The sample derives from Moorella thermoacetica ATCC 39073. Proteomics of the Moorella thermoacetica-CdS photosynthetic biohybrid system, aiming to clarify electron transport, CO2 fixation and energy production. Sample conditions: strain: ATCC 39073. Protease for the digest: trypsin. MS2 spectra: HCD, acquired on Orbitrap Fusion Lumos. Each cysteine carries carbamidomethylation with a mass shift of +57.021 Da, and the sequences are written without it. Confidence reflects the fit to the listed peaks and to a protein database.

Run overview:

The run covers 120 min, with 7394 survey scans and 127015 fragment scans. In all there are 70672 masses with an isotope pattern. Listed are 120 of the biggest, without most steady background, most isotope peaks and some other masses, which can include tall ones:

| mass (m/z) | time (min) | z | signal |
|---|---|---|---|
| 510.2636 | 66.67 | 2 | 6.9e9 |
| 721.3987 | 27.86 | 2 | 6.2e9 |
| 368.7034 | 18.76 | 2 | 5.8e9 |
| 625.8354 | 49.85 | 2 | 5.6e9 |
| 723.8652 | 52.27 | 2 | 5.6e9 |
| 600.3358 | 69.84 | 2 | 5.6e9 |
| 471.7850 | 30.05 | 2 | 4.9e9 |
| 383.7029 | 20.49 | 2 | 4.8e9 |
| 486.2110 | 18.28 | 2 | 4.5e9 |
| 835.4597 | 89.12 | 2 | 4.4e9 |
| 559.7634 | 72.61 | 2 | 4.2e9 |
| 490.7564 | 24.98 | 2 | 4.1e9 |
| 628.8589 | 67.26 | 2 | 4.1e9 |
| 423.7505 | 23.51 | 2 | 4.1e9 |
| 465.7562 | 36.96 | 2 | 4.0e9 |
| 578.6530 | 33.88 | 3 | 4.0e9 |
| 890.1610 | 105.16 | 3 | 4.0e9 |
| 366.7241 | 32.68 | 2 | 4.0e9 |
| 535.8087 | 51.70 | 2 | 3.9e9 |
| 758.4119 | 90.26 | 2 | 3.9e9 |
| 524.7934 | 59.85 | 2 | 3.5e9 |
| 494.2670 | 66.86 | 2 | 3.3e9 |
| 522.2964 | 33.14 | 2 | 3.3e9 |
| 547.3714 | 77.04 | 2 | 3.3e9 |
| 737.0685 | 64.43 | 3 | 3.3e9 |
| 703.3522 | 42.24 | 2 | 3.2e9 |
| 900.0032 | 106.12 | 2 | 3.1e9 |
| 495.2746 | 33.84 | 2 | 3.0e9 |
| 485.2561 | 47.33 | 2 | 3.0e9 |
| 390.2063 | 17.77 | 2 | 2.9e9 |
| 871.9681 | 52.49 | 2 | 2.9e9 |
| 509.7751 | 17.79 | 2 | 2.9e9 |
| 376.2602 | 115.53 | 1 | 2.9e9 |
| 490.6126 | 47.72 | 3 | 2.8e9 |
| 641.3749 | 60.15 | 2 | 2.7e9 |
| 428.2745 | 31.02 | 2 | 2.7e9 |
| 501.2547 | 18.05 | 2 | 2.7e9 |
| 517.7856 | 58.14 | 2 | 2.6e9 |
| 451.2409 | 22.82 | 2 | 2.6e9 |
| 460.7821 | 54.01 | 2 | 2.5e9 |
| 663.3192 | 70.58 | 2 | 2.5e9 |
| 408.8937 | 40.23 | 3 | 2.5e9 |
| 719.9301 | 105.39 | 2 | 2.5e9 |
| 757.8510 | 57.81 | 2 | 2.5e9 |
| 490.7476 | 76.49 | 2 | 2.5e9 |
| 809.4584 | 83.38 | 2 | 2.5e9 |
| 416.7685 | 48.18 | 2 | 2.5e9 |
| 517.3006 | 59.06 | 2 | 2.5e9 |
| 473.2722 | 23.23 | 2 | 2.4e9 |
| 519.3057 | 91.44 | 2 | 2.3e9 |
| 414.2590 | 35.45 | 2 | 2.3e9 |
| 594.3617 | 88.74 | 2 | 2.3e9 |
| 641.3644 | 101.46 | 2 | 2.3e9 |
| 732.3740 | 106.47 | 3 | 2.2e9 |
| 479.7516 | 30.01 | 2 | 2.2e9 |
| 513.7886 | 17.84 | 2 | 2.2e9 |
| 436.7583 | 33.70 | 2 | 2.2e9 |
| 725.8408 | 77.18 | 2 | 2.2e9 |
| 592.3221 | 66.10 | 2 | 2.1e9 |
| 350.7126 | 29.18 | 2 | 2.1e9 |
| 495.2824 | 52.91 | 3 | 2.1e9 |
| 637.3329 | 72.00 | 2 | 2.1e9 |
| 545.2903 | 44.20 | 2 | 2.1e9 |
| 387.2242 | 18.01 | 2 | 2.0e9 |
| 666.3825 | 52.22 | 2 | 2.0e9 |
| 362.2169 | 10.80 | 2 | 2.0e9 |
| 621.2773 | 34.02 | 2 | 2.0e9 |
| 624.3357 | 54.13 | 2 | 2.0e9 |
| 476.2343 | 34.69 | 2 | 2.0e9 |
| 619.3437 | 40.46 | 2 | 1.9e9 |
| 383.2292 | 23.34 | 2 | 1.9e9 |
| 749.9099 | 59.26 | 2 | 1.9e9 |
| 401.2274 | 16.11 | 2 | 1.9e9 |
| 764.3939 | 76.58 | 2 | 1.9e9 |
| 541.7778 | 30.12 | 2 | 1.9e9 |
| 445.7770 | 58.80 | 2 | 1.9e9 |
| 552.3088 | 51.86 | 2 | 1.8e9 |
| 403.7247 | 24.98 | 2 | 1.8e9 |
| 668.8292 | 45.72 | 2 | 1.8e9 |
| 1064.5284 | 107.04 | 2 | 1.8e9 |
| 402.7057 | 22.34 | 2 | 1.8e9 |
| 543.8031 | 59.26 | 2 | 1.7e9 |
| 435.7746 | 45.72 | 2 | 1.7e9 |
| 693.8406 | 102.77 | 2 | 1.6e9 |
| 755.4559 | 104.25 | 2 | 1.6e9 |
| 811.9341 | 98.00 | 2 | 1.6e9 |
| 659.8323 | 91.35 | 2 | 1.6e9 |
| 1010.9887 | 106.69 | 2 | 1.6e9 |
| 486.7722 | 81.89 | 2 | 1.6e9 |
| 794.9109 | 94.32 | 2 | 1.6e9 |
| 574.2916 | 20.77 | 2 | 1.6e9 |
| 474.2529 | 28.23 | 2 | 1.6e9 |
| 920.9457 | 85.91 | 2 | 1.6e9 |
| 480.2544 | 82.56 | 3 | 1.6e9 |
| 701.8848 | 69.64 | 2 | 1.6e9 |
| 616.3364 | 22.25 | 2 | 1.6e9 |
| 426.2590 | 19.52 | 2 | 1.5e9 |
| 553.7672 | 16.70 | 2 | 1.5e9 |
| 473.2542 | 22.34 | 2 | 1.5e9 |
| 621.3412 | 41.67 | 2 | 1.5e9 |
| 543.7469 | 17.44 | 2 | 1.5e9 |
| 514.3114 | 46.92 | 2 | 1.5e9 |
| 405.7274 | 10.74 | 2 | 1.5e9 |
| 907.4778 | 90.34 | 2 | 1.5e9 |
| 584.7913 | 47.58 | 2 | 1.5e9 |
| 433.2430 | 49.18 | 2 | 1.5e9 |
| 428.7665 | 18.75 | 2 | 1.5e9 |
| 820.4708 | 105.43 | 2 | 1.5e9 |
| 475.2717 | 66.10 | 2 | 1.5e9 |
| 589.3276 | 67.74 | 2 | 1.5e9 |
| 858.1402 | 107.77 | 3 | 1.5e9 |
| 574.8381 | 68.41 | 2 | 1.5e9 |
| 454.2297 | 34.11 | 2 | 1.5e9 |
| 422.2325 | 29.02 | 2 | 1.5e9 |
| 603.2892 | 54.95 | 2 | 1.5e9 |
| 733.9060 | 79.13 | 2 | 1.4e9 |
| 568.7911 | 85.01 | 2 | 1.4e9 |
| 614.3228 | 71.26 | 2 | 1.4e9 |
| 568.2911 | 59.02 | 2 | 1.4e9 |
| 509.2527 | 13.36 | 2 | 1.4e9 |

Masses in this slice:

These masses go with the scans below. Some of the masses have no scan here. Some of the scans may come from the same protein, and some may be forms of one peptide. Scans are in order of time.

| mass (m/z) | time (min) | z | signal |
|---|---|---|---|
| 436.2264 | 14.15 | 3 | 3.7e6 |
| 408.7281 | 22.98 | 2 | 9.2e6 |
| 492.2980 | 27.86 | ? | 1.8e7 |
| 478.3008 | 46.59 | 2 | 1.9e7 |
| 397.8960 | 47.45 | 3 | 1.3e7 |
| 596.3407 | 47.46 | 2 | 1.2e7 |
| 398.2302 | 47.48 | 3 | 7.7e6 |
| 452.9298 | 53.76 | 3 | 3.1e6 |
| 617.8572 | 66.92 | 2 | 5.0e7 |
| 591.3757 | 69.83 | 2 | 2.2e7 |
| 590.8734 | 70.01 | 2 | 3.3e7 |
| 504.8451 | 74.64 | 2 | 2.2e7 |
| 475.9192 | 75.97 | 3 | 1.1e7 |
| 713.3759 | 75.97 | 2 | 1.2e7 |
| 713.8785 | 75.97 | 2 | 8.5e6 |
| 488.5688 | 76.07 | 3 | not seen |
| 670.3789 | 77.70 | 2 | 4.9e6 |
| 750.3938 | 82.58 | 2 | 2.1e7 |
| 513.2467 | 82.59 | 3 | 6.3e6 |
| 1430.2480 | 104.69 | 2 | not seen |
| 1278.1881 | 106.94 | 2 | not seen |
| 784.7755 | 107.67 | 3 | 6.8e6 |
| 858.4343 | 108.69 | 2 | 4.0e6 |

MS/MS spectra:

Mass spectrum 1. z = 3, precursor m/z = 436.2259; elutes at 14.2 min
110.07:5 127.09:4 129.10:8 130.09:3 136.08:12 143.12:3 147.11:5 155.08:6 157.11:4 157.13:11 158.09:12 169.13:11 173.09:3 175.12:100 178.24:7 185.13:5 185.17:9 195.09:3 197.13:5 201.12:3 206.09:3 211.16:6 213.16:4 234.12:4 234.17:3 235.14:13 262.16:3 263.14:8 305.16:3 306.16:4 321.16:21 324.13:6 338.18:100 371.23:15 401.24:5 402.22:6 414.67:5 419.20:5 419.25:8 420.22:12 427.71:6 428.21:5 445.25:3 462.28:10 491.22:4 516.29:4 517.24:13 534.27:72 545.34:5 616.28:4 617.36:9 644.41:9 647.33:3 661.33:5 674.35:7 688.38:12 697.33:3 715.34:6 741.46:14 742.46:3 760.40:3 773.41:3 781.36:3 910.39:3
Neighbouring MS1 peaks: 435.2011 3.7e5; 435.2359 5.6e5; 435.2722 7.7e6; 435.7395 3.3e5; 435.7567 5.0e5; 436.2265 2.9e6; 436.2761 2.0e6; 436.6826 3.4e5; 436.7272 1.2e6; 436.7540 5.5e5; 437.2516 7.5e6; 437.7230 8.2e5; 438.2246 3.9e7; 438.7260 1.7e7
Possible peptides:
- VLIAEACTHHR - 90%
Peak labels: 110.07 is imm. H, 157.11 is y(1)-H2O, 158.09 is y(1)-NH3, 175.12 is y(1), 185.17 is a(2), 213.16 is b(2), 491.22 is y(8)++, 781.36 is y(6), 910.39 is y(7)

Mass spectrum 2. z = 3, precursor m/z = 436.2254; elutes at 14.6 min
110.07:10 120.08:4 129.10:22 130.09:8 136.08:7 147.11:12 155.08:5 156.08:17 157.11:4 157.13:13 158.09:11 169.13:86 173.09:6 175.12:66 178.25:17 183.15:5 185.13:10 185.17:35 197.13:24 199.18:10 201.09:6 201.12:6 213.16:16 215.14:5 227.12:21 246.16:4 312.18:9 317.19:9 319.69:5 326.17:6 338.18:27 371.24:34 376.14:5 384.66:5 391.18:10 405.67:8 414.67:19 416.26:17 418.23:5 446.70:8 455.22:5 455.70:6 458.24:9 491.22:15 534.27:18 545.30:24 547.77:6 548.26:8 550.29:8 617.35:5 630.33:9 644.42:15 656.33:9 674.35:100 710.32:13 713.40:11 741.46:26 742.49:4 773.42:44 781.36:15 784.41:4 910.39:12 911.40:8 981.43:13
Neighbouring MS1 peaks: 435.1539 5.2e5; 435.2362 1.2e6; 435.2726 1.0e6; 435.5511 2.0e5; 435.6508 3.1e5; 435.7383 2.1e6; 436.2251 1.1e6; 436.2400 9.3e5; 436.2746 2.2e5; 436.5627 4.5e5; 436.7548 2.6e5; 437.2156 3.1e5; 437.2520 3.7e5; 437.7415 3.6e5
Same precursor as scan 1 and at about the same time. Shared peaks include that scan's b(2), y(1), y(6), y(7) and y(8)++.
Possible peptides:
- VLIAEACTHHR - 90%
Peak labels: 110.07 is imm. H, 157.11 is y(1)-H2O, 158.09 is y(1)-NH3, 175.12 is y(1), 185.17 is a(2), 213.16 is b(2), 312.18 is y(2), 391.18 is y(6)++, 446.70 is y(7)-H2O++, 455.70 is y(7)++, 491.22 is y(8)++, 547.77 is y(9)++, 550.29 is y(4), 710.32 is y(5), 781.36 is y(6), 910.39 is y(7), 981.43 is y(8)

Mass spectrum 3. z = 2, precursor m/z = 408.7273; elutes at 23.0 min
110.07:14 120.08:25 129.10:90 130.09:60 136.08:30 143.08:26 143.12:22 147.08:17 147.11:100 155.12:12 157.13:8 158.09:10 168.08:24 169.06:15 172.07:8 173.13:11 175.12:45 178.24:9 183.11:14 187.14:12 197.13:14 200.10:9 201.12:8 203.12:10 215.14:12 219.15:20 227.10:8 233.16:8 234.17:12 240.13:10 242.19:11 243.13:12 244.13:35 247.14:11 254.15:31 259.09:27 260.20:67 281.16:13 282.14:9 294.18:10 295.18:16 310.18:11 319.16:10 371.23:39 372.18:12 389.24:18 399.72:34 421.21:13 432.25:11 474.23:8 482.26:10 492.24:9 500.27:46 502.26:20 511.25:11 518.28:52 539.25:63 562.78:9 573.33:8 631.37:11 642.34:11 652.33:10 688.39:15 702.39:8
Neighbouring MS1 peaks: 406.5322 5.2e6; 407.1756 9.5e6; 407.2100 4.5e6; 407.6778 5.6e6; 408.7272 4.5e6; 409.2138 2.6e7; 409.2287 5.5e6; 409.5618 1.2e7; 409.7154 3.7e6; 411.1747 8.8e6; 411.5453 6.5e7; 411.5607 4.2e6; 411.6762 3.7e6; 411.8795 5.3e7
Possible peptides:
- QGIEELK - 99%
Peak labels: 129.10 is y(1)-H2O, 130.09 is y(1)-NH3, 147.11 is y(1), 158.09 is a(2), 168.08 is b(2)-H2O, 169.06 is b(2)-NH3, 215.14 is internal IE-CO, 242.19 is y(2)-H2O, 243.13 is internal IE, 259.09 is internal EE, 260.20 is y(2), 281.16 is b(3)-H2O, 282.14 is b(3)-NH3, 371.23 is y(3)-H2O, 372.18 is internal IEE, 389.24 is y(3), 399.72 is p-H2O++, 500.27 is y(4)-H2O, 518.28 is y(4), 539.25 is b(5)-H2O, 631.37 is y(5), 652.33 is b(6)-H2O, 688.39 is y(6)

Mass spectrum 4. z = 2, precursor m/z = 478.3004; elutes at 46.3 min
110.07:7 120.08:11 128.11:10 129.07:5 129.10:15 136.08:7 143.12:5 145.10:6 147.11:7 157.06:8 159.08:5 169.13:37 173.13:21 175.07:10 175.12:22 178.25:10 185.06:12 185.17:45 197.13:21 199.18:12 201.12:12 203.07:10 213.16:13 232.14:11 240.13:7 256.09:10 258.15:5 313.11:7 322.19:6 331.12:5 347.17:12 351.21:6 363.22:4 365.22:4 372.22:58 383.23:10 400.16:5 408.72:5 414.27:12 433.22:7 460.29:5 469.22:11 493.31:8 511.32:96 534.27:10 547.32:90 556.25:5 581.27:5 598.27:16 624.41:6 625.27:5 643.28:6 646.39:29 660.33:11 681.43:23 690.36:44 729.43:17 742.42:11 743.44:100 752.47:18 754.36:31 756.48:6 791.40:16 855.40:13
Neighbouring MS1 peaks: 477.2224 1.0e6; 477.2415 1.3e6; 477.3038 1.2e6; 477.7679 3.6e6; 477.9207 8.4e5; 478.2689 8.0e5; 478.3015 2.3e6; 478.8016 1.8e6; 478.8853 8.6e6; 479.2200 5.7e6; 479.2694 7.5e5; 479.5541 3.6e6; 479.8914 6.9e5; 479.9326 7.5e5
Possible peptides:
- VLPVSALTR - 99%
Peak labels: 175.12 is y(1), 185.17 is a(2), 213.16 is b(2), 240.13 is internal VSA-H2O, 258.15 is internal VSA, 372.22 is y(7)++, 460.29 is y(4), 547.32 is y(5), 646.39 is y(6), 743.44 is y(7)

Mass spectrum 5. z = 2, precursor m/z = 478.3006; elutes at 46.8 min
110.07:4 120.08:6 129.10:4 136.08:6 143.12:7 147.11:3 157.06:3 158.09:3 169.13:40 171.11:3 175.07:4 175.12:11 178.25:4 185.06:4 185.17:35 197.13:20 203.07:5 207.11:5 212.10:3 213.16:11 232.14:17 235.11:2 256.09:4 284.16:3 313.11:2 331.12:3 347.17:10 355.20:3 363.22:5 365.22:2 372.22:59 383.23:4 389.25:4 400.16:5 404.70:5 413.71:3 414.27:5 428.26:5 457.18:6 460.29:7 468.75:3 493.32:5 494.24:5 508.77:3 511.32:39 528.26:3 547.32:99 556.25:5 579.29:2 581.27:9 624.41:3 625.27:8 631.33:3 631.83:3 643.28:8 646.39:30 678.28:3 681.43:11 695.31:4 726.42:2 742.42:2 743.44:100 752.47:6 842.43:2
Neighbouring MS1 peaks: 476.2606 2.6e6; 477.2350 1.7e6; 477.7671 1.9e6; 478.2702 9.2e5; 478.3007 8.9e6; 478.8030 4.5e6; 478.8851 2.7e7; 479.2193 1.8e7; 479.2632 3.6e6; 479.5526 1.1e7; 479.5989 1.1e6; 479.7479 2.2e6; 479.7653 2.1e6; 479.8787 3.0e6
Same precursor as scan 4 and at about the same time. Recurring here: scan 4's b(2), y(1), y(4), y(5), y(6), y(7) and y(7)++.
Possible peptides:
- VLPVSALTR - 99%
Peak labels: 158.09 is y(1)-NH3, 169.13 is internal PV-CO, 175.12 is y(1), 185.17 is a(2), 197.13 is internal PV, 213.16 is b(2), 284.16 is internal PVS, 355.20 is internal PVSA, 363.22 is y(7)-H2O++, 372.22 is y(7)++, 389.25 is y(3), 460.29 is y(4), 547.32 is y(5), 646.39 is y(6), 726.42 is y(7)-NH3, 743.44 is y(7)
Likely interfering peptide: DFHGVSPNSFDGR, charge 3, m/z 478.89; its peaks: 232.14 is y(2), 347.17 is y(3), 400.16 is b(3), 457.18 is b(4), 494.24 is y(4), 556.25 is b(5), 581.27 is y(5), 643.28 is b(6), 695.31 is y(6)

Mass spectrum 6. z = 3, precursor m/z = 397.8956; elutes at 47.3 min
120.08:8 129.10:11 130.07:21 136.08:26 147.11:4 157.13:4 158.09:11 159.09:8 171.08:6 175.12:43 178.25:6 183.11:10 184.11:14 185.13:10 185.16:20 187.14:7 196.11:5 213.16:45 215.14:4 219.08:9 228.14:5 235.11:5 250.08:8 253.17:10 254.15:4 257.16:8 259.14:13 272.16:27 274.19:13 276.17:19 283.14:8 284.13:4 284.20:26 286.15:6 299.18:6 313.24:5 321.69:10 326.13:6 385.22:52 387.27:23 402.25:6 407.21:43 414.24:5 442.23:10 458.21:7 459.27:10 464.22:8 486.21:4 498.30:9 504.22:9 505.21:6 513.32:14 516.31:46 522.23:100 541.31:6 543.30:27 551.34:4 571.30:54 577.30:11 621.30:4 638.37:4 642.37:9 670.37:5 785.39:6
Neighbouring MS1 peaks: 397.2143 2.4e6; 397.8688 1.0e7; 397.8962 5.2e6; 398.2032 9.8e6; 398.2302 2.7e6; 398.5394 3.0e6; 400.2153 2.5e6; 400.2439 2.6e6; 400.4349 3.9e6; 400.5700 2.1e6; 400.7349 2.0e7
Possible peptides:
- YKGDLVELVR - 95%
Peak labels: 136.08 is imm. Y, 158.09 is y(1)-NH3, 175.12 is y(1), 257.16 is y(2)-NH3, 274.19 is y(2), 387.27 is y(3), 414.24 is internal KGDL, 464.22 is b(4), 498.30 is y(4)-H2O, 516.31 is y(4), 577.30 is b(5)
Likely interfering peptide: IRDWVDMTR, charge 3, m/z 397.87; its peaks: 276.17 is y(2), 385.22 is b(3), 407.21 is y(3), 522.23 is y(4), 571.30 is b(4), 621.30 is y(5), 670.37 is b(5), 785.39 is b(6)

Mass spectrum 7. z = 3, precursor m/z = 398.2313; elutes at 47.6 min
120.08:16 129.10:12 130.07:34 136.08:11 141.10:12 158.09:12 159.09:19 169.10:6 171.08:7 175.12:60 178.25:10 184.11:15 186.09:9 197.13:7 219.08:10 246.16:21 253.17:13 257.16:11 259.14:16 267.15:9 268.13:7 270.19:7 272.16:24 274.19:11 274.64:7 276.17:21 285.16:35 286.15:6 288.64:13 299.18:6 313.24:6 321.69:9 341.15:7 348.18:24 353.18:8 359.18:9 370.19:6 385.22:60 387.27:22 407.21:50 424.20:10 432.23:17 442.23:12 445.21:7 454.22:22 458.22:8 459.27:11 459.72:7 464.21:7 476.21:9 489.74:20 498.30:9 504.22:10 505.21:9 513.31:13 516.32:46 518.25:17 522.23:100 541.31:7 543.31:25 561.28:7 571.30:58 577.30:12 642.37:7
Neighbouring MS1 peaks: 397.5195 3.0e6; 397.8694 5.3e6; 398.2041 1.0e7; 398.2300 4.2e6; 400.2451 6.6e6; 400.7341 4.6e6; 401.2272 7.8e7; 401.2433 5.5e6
Possible peptides:
- YKGDLVELVR via the M+1 peak - 99%
Peak labels: 136.08 is imm. Y, 158.09 is y(1)-NH3, 175.12 is y(1), 257.16 is y(2)-NH3, 274.19 is y(2), 387.27 is y(3), 464.21 is b(4), 498.30 is y(4)-H2O, 516.32 is y(4), 577.30 is b(5)

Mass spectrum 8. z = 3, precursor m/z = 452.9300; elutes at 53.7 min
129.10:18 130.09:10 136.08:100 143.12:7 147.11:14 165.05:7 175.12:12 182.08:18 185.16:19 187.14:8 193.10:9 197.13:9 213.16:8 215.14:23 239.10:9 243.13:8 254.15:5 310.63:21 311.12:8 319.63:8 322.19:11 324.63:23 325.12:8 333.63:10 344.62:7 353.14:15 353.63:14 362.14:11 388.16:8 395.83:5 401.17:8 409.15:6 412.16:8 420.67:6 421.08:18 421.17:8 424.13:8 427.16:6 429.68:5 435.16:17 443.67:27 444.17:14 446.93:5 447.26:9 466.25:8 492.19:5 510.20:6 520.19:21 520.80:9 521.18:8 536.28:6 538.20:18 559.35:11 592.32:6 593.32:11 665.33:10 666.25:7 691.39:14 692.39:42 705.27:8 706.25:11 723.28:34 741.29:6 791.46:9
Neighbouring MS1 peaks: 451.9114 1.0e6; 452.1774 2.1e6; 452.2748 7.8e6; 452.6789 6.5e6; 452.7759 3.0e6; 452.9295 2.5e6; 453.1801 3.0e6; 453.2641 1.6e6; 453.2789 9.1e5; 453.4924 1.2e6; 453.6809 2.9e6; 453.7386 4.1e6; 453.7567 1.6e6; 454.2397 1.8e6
Possible peptides:
- QGIEELKGELIK - 90%
Peak labels: 129.10 is y(1)-H2O, 130.09 is y(1)-NH3, 147.11 is y(1), 187.14 is y(3)++, 446.93 is p-H2O+++, 447.26 is p-NH3+++, 520.80 is y(9)-H2O++, 559.35 is y(5)

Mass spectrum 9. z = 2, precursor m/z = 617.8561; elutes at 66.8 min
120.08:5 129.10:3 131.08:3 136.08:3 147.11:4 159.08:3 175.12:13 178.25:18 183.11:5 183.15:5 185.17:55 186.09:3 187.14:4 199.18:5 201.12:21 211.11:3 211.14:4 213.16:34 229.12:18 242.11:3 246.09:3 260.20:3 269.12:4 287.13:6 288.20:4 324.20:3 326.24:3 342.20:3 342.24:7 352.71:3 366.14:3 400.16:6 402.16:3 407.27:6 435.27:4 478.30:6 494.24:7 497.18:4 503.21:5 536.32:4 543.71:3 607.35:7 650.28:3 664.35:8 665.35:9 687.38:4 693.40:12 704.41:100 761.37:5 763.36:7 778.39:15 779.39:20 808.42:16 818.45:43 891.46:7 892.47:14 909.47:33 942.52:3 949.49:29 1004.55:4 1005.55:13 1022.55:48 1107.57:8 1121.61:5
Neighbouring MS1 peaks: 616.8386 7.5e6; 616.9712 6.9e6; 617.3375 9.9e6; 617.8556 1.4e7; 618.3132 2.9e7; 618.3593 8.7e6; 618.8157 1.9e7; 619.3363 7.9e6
Possible peptides:
- IVITDSQAFLK - 99%
Peak labels: 120.08 is imm. F, 129.10 is y(1)-H2O, 147.11 is y(1), 185.17 is a(2), 213.16 is b(2), 260.20 is y(2), 326.24 is b(3), 402.16 is internal DSQA, 407.27 is y(3), 478.30 is y(4), 693.40 is y(6), 808.42 is y(7), 891.46 is y(8)-H2O, 909.47 is y(8), 1004.55 is y(9)-H2O, 1022.55 is y(9), 1121.61 is y(10)
Likely interfering peptide: GAGTMNPATFLR, charge 2, m/z 618.31; its peaks: 175.12 is y(1), 186.09 is b(3), 287.13 is b(4), 288.20 is y(2), 435.27 is y(3), 536.32 is y(4), 607.35 is y(5), 704.41 is y(6), 818.45 is y(7), 949.49 is y(8), 1107.57 is y(10)

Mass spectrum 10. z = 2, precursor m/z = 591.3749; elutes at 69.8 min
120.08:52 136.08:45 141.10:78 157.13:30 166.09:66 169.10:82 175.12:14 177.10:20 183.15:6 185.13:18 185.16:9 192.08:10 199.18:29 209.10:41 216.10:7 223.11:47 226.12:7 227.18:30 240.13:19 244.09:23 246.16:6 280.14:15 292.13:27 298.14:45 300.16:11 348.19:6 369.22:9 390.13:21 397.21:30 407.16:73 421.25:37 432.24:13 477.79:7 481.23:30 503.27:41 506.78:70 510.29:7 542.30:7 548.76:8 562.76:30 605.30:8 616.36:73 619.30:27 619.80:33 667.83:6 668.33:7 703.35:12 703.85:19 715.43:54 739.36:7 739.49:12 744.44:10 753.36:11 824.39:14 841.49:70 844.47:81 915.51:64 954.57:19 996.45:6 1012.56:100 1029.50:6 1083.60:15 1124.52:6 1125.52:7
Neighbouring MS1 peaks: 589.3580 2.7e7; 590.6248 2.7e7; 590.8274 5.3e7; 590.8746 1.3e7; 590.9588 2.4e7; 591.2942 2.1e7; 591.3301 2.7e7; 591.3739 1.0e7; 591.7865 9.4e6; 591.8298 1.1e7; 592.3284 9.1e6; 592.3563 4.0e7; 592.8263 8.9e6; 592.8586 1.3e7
Possible peptides:
- LILPQVQTLR via the M+1 peak - 65%
- none of these - 35%
Peak labels: 175.12 is y(1), 199.18 is a(2), 227.18 is b(2), 421.25 is y(7)++, 477.79 is y(8)++, 744.44 is y(6), 841.49 is y(7), 954.57 is y(8)

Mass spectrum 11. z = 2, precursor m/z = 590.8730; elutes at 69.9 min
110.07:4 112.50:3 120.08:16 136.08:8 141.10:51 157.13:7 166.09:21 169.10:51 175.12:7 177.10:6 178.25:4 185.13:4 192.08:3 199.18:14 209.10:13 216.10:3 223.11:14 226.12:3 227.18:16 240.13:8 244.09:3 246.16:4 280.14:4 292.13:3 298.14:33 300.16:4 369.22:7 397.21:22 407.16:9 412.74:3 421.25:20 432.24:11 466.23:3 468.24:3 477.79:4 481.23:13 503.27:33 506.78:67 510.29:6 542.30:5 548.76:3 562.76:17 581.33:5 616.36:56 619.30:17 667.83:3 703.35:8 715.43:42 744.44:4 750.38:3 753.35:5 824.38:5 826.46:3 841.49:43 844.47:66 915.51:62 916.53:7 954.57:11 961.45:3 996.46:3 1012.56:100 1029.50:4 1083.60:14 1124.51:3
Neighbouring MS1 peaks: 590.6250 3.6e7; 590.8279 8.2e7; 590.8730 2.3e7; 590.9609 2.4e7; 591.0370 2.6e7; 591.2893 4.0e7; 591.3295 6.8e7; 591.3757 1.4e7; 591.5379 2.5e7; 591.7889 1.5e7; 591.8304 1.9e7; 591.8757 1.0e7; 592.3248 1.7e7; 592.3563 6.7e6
Possible peptides:
- LILPQVQTLR - 90%
Peak labels: 175.12 is y(1), 199.18 is a(2), 227.18 is b(2), 412.74 is y(7)-NH3++, 421.25 is y(7)++, 477.79 is y(8)++, 744.44 is y(6), 841.49 is y(7), 954.57 is y(8)

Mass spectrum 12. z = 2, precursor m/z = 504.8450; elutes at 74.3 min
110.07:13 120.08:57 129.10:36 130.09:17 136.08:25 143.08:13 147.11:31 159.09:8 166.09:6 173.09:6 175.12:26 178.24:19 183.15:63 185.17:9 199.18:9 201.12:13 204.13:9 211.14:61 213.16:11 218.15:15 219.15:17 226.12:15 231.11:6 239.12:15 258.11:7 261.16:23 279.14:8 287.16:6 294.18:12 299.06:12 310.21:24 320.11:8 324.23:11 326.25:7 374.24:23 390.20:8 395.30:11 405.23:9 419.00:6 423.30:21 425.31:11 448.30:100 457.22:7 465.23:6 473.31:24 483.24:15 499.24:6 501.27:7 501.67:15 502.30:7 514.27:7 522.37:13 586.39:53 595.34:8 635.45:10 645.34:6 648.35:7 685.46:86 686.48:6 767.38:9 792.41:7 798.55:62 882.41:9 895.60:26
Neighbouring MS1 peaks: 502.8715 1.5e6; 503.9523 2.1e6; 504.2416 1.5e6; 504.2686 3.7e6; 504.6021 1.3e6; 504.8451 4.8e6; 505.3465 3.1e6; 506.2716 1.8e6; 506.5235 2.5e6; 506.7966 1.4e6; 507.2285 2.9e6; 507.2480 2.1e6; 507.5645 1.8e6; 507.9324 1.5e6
Possible peptides:
- LPLVIVLNK - 99%
Peak labels: 129.10 is y(1)-H2O, 130.09 is y(1)-NH3, 147.11 is y(1), 183.15 is a(2), 185.17 is internal LV-CO, 211.14 is b(2), 213.16 is internal LV, 261.16 is y(2), 310.21 is internal PLV, 324.23 is b(3), 326.25 is internal LVI, 374.24 is y(3), 395.30 is a(4), 423.30 is b(4), 425.31 is internal LVIV, 448.30 is y(8)++, 473.31 is y(4), 522.37 is internal PLVIV, 586.39 is y(5), 635.45 is b(6), 685.46 is y(6), 798.55 is y(7), 895.60 is y(8)

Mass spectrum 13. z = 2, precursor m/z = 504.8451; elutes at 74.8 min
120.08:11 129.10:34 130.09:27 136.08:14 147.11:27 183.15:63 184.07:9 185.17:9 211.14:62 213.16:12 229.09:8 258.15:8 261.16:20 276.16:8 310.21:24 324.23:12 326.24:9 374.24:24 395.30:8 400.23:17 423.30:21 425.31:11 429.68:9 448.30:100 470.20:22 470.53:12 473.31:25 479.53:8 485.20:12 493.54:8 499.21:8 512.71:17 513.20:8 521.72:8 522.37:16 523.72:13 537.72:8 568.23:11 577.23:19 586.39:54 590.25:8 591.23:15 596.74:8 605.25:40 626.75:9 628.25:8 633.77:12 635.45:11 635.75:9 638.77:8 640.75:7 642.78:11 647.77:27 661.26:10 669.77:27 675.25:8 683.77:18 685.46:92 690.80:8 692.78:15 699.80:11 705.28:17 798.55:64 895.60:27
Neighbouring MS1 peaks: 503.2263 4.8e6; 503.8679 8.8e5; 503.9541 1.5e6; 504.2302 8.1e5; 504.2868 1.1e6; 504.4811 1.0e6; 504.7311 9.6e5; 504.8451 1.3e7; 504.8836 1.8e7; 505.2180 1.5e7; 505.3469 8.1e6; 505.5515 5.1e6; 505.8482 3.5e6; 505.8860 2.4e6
Same precursor as scan 12 and at about the same time. Recurring here: that scan's y(2), y(3), y(4), y(5), y(6), y(7), y(8) and y(8)++.
Possible peptides:
- LPLVIVLNK - 99%
Peak labels: 129.10 is y(1)-H2O, 130.09 is y(1)-NH3, 147.11 is y(1), 183.15 is a(2), 185.17 is internal LV-CO, 211.14 is b(2), 213.16 is internal LV, 261.16 is y(2), 310.21 is internal PLV, 324.23 is b(3), 326.24 is internal LVI, 374.24 is y(3), 395.30 is a(4), 423.30 is b(4), 425.31 is internal LVIV, 448.30 is y(8)++, 473.31 is y(4), 522.37 is internal PLVIV, 586.39 is y(5), 635.45 is b(6), 685.46 is y(6), 798.55 is y(7), 895.60 is y(8)

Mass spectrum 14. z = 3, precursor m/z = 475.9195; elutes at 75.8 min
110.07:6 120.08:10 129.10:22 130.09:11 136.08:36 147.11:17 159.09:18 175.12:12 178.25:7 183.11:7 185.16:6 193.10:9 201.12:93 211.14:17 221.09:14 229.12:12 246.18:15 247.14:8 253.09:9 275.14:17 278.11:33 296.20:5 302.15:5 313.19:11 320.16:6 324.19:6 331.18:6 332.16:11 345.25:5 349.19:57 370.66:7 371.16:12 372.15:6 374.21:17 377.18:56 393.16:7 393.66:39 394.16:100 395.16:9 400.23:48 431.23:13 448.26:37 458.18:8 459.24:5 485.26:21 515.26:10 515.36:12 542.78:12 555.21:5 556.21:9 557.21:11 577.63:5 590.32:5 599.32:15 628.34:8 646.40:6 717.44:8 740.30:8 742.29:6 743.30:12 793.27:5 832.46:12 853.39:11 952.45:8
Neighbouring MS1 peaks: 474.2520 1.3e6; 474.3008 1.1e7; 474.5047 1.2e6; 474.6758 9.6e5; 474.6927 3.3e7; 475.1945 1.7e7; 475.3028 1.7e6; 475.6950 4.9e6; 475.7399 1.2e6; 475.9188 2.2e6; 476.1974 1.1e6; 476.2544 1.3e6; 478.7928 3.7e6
Possible peptides:
- DLLDHDAMGLVVK - 99%
Peak labels: 110.07 is imm. H, 129.10 is y(1)-H2O, 130.09 is y(1)-NH3, 147.11 is y(1), 201.12 is a(2), 229.12 is b(2), 246.18 is y(2), 302.15 is internal MGL, 324.19 is b(3)-H2O, 345.25 is y(3), 485.26 is y(9)++, 515.36 is y(5), 542.78 is y(10)++, 590.32 is y(11)-H2O++, 599.32 is y(11)++, 646.40 is y(6), 717.44 is y(7), 832.46 is y(8)

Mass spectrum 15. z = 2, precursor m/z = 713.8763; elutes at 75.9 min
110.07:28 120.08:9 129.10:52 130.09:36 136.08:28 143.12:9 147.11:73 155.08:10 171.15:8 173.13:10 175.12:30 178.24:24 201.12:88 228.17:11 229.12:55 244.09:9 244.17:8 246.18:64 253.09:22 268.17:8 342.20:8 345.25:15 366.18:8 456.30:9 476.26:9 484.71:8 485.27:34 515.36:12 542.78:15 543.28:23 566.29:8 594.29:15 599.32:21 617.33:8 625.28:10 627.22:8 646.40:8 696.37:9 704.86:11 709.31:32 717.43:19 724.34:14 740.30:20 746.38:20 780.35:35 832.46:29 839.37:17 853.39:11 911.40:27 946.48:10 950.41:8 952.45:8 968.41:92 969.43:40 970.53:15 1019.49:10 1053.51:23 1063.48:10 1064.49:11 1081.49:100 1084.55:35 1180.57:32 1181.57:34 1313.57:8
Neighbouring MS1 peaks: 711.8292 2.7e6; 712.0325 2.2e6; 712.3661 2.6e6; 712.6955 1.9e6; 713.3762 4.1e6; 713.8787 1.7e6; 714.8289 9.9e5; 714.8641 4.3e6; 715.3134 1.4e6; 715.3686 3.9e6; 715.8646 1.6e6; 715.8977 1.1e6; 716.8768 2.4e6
Possible peptides:
- DLLDHDAMGLVVK via the M+1 peak - 99%
Peak labels: 110.07 is imm. H, 129.10 is y(1)-H2O, 130.09 is y(1)-NH3, 147.11 is y(1), 201.12 is a(2), 228.17 is y(2)-H2O, 229.12 is b(2), 246.18 is y(2), 253.09 is internal DH, 342.20 is b(3), 345.25 is y(3), 366.18 is internal LDH, 476.26 is y(9)-H2O++, 484.71 is b(9)++, 485.27 is y(9)++, 515.36 is y(5), 542.78 is y(10)++, 543.28 is y(10)++ 13C, 566.29 is a(5), 594.29 is b(5), 599.32 is y(11)++, 646.40 is y(6), 704.86 is p-NH3++, 709.31 is b(6), 717.43 is y(7), 780.35 is b(7), 832.46 is y(8), 911.40 is b(8), 950.41 is b(9)-H2O, 968.41 is b(9), 1053.51 is a(10), 1063.48 is b(10)-H2O, 1064.49 is b(10)-H2O 13C, 1081.49 is b(10), 1084.55 is y(10), 1180.57 is b(11), 1181.57 is b(11) 13C

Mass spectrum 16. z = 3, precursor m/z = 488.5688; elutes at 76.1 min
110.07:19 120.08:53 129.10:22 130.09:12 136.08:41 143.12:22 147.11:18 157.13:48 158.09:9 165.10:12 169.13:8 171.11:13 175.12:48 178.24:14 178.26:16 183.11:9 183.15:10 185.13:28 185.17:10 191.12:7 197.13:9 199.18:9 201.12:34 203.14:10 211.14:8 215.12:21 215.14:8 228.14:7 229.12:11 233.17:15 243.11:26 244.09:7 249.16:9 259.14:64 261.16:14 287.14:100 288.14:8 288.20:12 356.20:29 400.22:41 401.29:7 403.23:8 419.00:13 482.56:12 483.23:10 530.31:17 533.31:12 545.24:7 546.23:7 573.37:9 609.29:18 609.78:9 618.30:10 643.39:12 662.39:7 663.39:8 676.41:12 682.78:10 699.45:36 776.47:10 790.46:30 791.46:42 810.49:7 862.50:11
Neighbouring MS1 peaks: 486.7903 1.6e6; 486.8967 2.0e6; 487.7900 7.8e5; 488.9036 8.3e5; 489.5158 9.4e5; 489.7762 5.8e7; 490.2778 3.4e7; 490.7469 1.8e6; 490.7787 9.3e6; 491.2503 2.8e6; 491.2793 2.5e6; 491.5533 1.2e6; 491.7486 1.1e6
Possible peptides: not identified

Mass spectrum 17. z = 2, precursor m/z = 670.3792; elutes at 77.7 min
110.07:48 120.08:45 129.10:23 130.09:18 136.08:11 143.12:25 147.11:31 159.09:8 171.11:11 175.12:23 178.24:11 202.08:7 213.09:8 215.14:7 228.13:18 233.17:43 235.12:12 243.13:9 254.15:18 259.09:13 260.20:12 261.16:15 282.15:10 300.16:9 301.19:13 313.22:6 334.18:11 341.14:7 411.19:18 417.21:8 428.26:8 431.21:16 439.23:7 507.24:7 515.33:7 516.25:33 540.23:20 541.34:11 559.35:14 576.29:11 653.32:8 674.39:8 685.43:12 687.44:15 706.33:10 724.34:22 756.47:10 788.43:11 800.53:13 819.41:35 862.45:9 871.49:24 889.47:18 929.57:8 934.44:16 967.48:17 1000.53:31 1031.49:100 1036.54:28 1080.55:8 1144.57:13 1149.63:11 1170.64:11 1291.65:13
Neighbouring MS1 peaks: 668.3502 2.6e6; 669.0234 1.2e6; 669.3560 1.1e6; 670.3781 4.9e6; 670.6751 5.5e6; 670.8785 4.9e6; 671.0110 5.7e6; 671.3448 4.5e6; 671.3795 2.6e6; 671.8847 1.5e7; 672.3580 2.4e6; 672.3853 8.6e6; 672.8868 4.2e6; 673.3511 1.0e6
Possible peptides:
- (pyro)-QGIEELKGELIK - 99%
Peak labels: 129.10 is y(1)-H2O, 130.09 is y(1)-NH3, 147.11 is y(1), 254.15 is a(3), 260.20 is y(2), 282.15 is b(3), 300.16 is internal GIE, 411.19 is b(4), 540.23 is b(5), 541.34 is y(5)-H2O, 559.35 is y(5), 653.32 is b(6), 687.44 is y(6), 800.53 is y(7), 929.57 is y(8), 967.48 is b(9), 1080.55 is b(10)
Likely interfering peptide: LFNSASVFLPDGSVHTYR, charge 3, m/z 670.68; its peaks: 175.12 is y(1), 261.16 is b(2), 439.23 is y(3), 576.29 is y(4), 819.41 is y(7), 934.44 is y(8), 1031.49 is y(9), 1144.57 is y(10), 1291.65 is y(11)

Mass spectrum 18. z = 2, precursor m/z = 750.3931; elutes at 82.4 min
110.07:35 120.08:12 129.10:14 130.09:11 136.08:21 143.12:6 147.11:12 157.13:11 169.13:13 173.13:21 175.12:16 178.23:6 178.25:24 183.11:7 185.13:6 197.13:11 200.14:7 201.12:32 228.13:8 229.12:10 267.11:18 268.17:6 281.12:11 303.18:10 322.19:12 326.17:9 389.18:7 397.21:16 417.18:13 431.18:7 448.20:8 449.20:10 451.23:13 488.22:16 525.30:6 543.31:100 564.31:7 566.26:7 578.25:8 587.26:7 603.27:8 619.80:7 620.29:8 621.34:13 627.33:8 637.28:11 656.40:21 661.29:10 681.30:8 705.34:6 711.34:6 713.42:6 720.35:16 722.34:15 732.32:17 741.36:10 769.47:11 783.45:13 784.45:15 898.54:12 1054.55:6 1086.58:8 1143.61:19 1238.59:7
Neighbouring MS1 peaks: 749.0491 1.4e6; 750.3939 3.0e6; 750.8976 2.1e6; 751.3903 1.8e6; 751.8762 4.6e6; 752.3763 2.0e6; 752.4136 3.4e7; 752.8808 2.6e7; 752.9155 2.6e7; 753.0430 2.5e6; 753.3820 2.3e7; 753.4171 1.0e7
Possible peptides:
- IDQGGMELLPGLEK - 99%
Peak labels: 129.10 is y(1)-H2O, 130.09 is y(1)-NH3, 147.11 is y(1), 201.12 is a(2), 229.12 is b(2), 268.17 is internal LPG, 397.21 is internal PGLE, 525.30 is y(5)-H2O, 543.31 is y(5), 627.33 is y(12)-H2O++, 656.40 is y(6), 769.47 is y(7), 898.54 is y(8), 1086.58 is y(10), 1143.61 is y(11)

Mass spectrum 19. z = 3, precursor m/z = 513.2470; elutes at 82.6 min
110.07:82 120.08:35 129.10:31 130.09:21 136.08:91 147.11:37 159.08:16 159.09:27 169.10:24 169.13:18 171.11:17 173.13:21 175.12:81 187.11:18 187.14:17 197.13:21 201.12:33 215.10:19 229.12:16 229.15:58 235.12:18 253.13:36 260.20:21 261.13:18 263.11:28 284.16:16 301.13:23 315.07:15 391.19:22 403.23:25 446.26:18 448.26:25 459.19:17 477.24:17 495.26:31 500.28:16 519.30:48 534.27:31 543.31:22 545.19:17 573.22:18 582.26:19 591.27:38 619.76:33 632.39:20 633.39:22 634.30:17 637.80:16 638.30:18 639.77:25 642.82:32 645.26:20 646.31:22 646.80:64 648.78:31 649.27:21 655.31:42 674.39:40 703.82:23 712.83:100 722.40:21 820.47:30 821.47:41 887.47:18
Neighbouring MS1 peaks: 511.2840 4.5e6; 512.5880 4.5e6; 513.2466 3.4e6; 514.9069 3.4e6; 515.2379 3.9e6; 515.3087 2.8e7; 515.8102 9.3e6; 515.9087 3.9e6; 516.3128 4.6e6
Possible peptides:
- IDQGGMELLPGLEK with a calcium ion in place of two protons (+37.947 Da) (unlocalised) - 40%
- none of these - 60%
Peak labels: 129.10 is y(1)-H2O, 130.09 is y(1)-NH3, 147.11 is y(1), 201.12 is a(2), 229.12 is b(2), 446.26 is y(4), 543.31 is y(5), 646.80 is y(12)-NH3++, 655.31 is y(12)++, 703.82 is y(13)-H2O++, 712.83 is y(13)++

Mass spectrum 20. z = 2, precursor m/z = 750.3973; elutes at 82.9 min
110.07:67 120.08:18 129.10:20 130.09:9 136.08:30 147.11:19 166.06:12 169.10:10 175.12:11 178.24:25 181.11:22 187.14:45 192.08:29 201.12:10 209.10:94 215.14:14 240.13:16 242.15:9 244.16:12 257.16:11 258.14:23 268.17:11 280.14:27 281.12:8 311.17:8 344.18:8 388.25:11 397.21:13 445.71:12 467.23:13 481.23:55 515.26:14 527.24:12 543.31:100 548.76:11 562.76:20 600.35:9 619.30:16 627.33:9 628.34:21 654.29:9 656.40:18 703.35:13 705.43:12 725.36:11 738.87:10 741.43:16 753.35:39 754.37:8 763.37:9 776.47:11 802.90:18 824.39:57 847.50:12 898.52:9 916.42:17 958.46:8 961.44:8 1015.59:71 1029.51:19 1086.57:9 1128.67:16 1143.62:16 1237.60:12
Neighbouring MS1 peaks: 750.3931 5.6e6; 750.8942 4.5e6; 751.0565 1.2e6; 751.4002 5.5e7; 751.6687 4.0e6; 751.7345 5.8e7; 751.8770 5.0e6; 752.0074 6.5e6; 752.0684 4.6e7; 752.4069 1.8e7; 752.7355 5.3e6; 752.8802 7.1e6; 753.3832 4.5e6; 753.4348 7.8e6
Same precursor as scan 18. Recurring here: scan 18's y(1), y(5), y(6), y(8), y(10) and y(11).
Possible peptides:
- IDQGGMELLPGLEK - 90%
Peak labels: 129.10 is y(1)-H2O, 130.09 is y(1)-NH3, 147.11 is y(1), 201.12 is a(2), 258.14 is y(2)-H2O, 543.31 is y(5), 627.33 is y(12)-H2O++, 656.40 is y(6), 898.52 is y(8), 1086.57 is y(10), 1143.62 is y(11)

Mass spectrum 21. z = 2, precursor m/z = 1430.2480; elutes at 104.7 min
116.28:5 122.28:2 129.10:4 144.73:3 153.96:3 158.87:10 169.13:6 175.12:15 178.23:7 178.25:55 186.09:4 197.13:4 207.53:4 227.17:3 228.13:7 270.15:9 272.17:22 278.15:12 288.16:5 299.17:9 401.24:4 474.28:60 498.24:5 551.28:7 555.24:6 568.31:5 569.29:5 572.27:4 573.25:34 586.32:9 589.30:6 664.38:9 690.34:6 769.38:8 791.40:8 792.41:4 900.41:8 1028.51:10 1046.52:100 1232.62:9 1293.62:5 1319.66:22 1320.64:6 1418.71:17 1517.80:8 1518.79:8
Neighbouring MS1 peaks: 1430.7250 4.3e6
Possible peptides:
- SSLINALTNQDLAVVSSVPGTTTDPVMK via the M+1 peak - 90%
Peak labels: 129.10 is y(1)-H2O, 169.13 is internal VP-CO, 186.09 is internal NA, 197.13 is internal VP, 227.17 is internal LI, 228.13 is internal IN, 270.15 is b(3)-H2O, 278.15 is y(2), 288.16 is b(3), 299.17 is internal INA, 401.24 is b(4), 474.28 is y(4), 568.31 is b(6)-H2O, 569.29 is b(6)-NH3, 572.27 is y(5)-NH3, 573.25 is internal PGTTTD, 586.32 is b(6), 589.30 is y(5), 690.34 is y(6), 791.40 is y(7), 1028.51 is y(10)-H2O, 1046.52 is y(10), 1232.62 is y(12), 1319.66 is y(13), 1418.71 is y(14), 1517.80 is y(15)

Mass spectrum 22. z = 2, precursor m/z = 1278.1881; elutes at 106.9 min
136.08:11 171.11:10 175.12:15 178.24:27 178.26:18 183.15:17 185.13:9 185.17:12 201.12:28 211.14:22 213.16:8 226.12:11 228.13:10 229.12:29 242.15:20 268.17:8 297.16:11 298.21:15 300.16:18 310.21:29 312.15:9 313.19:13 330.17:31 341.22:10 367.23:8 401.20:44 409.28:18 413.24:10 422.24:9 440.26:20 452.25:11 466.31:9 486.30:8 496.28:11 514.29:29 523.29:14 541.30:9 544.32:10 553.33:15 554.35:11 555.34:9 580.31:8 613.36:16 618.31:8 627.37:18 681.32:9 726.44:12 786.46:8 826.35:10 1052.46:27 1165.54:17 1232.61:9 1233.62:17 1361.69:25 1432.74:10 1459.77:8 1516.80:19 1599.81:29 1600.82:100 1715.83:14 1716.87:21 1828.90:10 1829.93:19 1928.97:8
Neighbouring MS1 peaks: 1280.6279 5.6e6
Possible peptides:
- TDLAILVLDPAAGAGPYELELQQR via the M+2 peak - 55%
- TDLAILVLDPAAGAGPYELELQQ(deam)R via the M+1 peak - 20%
- TDLAILVLDPAAGAGPYELELQ(deam)QR via the M+1 peak - 15%
Peak labels (first sequence): 136.08 is imm. Y, 175.12 is y(1), 226.12 is internal AGP, 297.16 is internal PAAG, 298.21 is internal LAI, 300.16 is internal DLA, 312.15 is b(3)-H2O, 330.17 is b(3), 401.20 is b(4), 413.24 is internal DLAI, 486.30 is a(5), 496.28 is b(5)-H2O, 514.29 is b(5), 544.32 is y(4), 627.37 is b(6), 726.44 is b(7), 786.46 is y(6), 1599.81 is y(15), 1600.82 is y(15) 13C

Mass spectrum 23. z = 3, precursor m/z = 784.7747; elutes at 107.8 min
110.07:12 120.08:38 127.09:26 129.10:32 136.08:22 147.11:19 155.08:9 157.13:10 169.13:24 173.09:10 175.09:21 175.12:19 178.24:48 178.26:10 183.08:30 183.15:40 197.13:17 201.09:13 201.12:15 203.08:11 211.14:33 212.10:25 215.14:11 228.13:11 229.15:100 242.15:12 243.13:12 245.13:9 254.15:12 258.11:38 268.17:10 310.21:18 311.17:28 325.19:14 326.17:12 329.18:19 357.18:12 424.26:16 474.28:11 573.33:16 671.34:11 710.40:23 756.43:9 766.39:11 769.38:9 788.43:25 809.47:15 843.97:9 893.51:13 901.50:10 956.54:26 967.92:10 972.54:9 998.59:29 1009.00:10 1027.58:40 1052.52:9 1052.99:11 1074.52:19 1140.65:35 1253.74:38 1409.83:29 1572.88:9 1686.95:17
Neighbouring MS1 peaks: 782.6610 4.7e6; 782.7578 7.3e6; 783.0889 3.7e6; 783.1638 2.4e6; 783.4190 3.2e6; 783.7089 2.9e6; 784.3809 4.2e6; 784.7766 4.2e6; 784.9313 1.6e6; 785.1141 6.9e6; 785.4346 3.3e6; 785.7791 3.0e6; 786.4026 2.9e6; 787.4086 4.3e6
Possible peptides:
- EAGVPIVNYGVLLAFVHGVLER - 99%
Peak labels: 110.07 is imm. H, 120.08 is imm. F, 136.08 is imm. Y, 173.09 is a(2), 175.12 is y(1), 183.08 is b(2)-H2O, 201.09 is b(2), 228.13 is internal AGV, 254.15 is internal GVP, 258.11 is b(3), 310.21 is internal VPI, 325.19 is internal AGVP, 329.18 is a(4), 357.18 is b(4), 424.26 is internal PIVN, 573.33 is y(5), 710.40 is y(6), 809.47 is y(7), 843.97 is y(15)++, 893.51 is y(16)++, 956.54 is y(8), 998.59 is y(18)++, 1027.58 is y(9), 1140.65 is y(10), 1253.74 is y(11), 1409.83 is y(13), 1572.88 is y(14), 1686.95 is y(15)

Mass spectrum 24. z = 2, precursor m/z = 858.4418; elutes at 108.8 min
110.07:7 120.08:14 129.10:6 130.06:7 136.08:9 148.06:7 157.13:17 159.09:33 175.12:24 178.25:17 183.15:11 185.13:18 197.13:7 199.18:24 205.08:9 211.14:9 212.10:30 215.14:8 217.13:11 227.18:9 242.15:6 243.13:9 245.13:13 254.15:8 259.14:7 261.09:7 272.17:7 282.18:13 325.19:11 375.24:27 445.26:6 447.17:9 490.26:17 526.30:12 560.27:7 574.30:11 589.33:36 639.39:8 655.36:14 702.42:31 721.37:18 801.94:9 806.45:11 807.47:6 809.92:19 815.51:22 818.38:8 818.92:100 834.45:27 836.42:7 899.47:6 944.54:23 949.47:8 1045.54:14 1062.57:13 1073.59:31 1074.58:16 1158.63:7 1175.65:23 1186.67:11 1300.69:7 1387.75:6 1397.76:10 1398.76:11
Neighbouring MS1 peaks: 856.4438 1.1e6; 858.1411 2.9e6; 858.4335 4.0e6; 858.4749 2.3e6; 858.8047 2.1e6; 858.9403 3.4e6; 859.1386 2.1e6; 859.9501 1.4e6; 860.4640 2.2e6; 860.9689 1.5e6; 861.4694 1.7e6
Possible peptides:
- ALEPFPLALMEWLGE - 90%
Peak labels: 120.08 is imm. F, 148.06 is y(1), 157.13 is a(2), 159.09 is imm. W, 185.13 is b(2), 205.08 is y(2), 655.36 is b(6)
Likely interfering peptide: LLDPPLHEFLPNIEELLVDVTR, charge 3, m/z 858.14; its peaks: 175.12 is y(1), 227.18 is b(2), 375.24 is y(3), 490.26 is y(4), 589.33 is y(5), 944.54 is y(8), 1062.57 is b(9), 1073.59 is y(9), 1175.65 is b(10), 1186.67 is y(10), 1397.76 is y(12)

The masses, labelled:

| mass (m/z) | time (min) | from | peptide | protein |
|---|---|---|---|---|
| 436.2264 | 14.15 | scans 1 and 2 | VLIAEACTHHR | Iron-only hydrogenase maturation protein HydF (Q2RIZ8) |
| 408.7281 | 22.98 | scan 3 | QGIEELK | Iron-only hydrogenase maturation protein HydF (Q2RIZ8) |
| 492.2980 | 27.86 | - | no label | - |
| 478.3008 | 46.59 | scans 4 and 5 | VLPVSALTR | Iron-only hydrogenase maturation protein HydF (Q2RIZ8) |
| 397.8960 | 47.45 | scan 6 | YKGDLVELVR | Iron-only hydrogenase maturation protein HydF (Q2RIZ8) |
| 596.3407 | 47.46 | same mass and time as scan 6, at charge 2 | YKGDLVELVR | Iron-only hydrogenase maturation protein HydF (Q2RIZ8) |
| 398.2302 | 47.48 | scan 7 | YKGDLVELVR via the M+1 peak | Iron-only hydrogenase maturation protein HydF (Q2RIZ8) |
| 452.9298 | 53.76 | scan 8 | QGIEELKGELIK | Iron-only hydrogenase maturation protein HydF (Q2RIZ8) |
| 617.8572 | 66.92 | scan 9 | IVITDSQAFLK | Iron-only hydrogenase maturation protein HydF (Q2RIZ8) |
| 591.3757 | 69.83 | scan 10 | LILPQVQTLR via the M+1 peak (uncertain) | Iron-only hydrogenase maturation protein HydF (Q2RIZ8), if the peptide is right |
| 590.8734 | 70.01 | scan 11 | LILPQVQTLR | Iron-only hydrogenase maturation protein HydF (Q2RIZ8) |
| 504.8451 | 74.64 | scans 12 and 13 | LPLVIVLNK | Iron-only hydrogenase maturation protein HydF (Q2RIZ8) |
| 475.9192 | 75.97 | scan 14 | DLLDHDAMGLVVK | Iron-only hydrogenase maturation protein HydF (Q2RIZ8) |
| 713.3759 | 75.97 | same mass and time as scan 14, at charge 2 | DLLDHDAMGLVVK | Iron-only hydrogenase maturation protein HydF (Q2RIZ8) |
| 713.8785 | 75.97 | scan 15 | DLLDHDAMGLVVK via the M+1 peak | Iron-only hydrogenase maturation protein HydF (Q2RIZ8) |
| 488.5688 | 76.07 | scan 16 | no label | - |
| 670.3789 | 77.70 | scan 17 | (pyro)-QGIEELKGELIK | Iron-only hydrogenase maturation protein HydF (Q2RIZ8) |
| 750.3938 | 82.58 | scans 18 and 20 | IDQGGMELLPGLEK | Iron-only hydrogenase maturation protein HydF (Q2RIZ8) |
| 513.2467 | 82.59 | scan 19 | IDQGGMELLPGLEK with a calcium ion in place of two protons (+37.947 Da) (unlocalised) (only a guess) | Iron-only hydrogenase maturation protein HydF (Q2RIZ8), if the peptide is right |
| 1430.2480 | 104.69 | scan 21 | SSLINALTNQDLAVVSSVPGTTTDPVMK via the M+1 peak | Iron-only hydrogenase maturation protein HydF (Q2RIZ8) |
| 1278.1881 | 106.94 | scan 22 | TDLAILVLDPAAGAGPYELELQQR via the M+2 peak (uncertain) | Iron-only hydrogenase maturation protein HydF (Q2RIZ8) |
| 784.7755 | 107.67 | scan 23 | EAGVPIVNYGVLLAFVHGVLER | Iron-only hydrogenase maturation protein HydF (Q2RIZ8) |
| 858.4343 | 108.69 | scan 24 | ALEPFPLALMEWLGE | Iron-only hydrogenase maturation protein HydF (Q2RIZ8) |

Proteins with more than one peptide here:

- Scans 1, 2, 3, 4, 5, 6, 7, 8, 9, 11, 12, 13, 14, 15, 17, 18, 20, 21, 22, 23 and 24: 14 peptides of Iron-only hydrogenase maturation protein HydF (Moth_1277, Q2RIZ8). These scans cover residues 23-50, 89-112, 118-140, 146-166, 203-225, 241-251, 272-281, 295-305 and 369-405 of its 405 residues. Scans 10 and 19 may belong here too.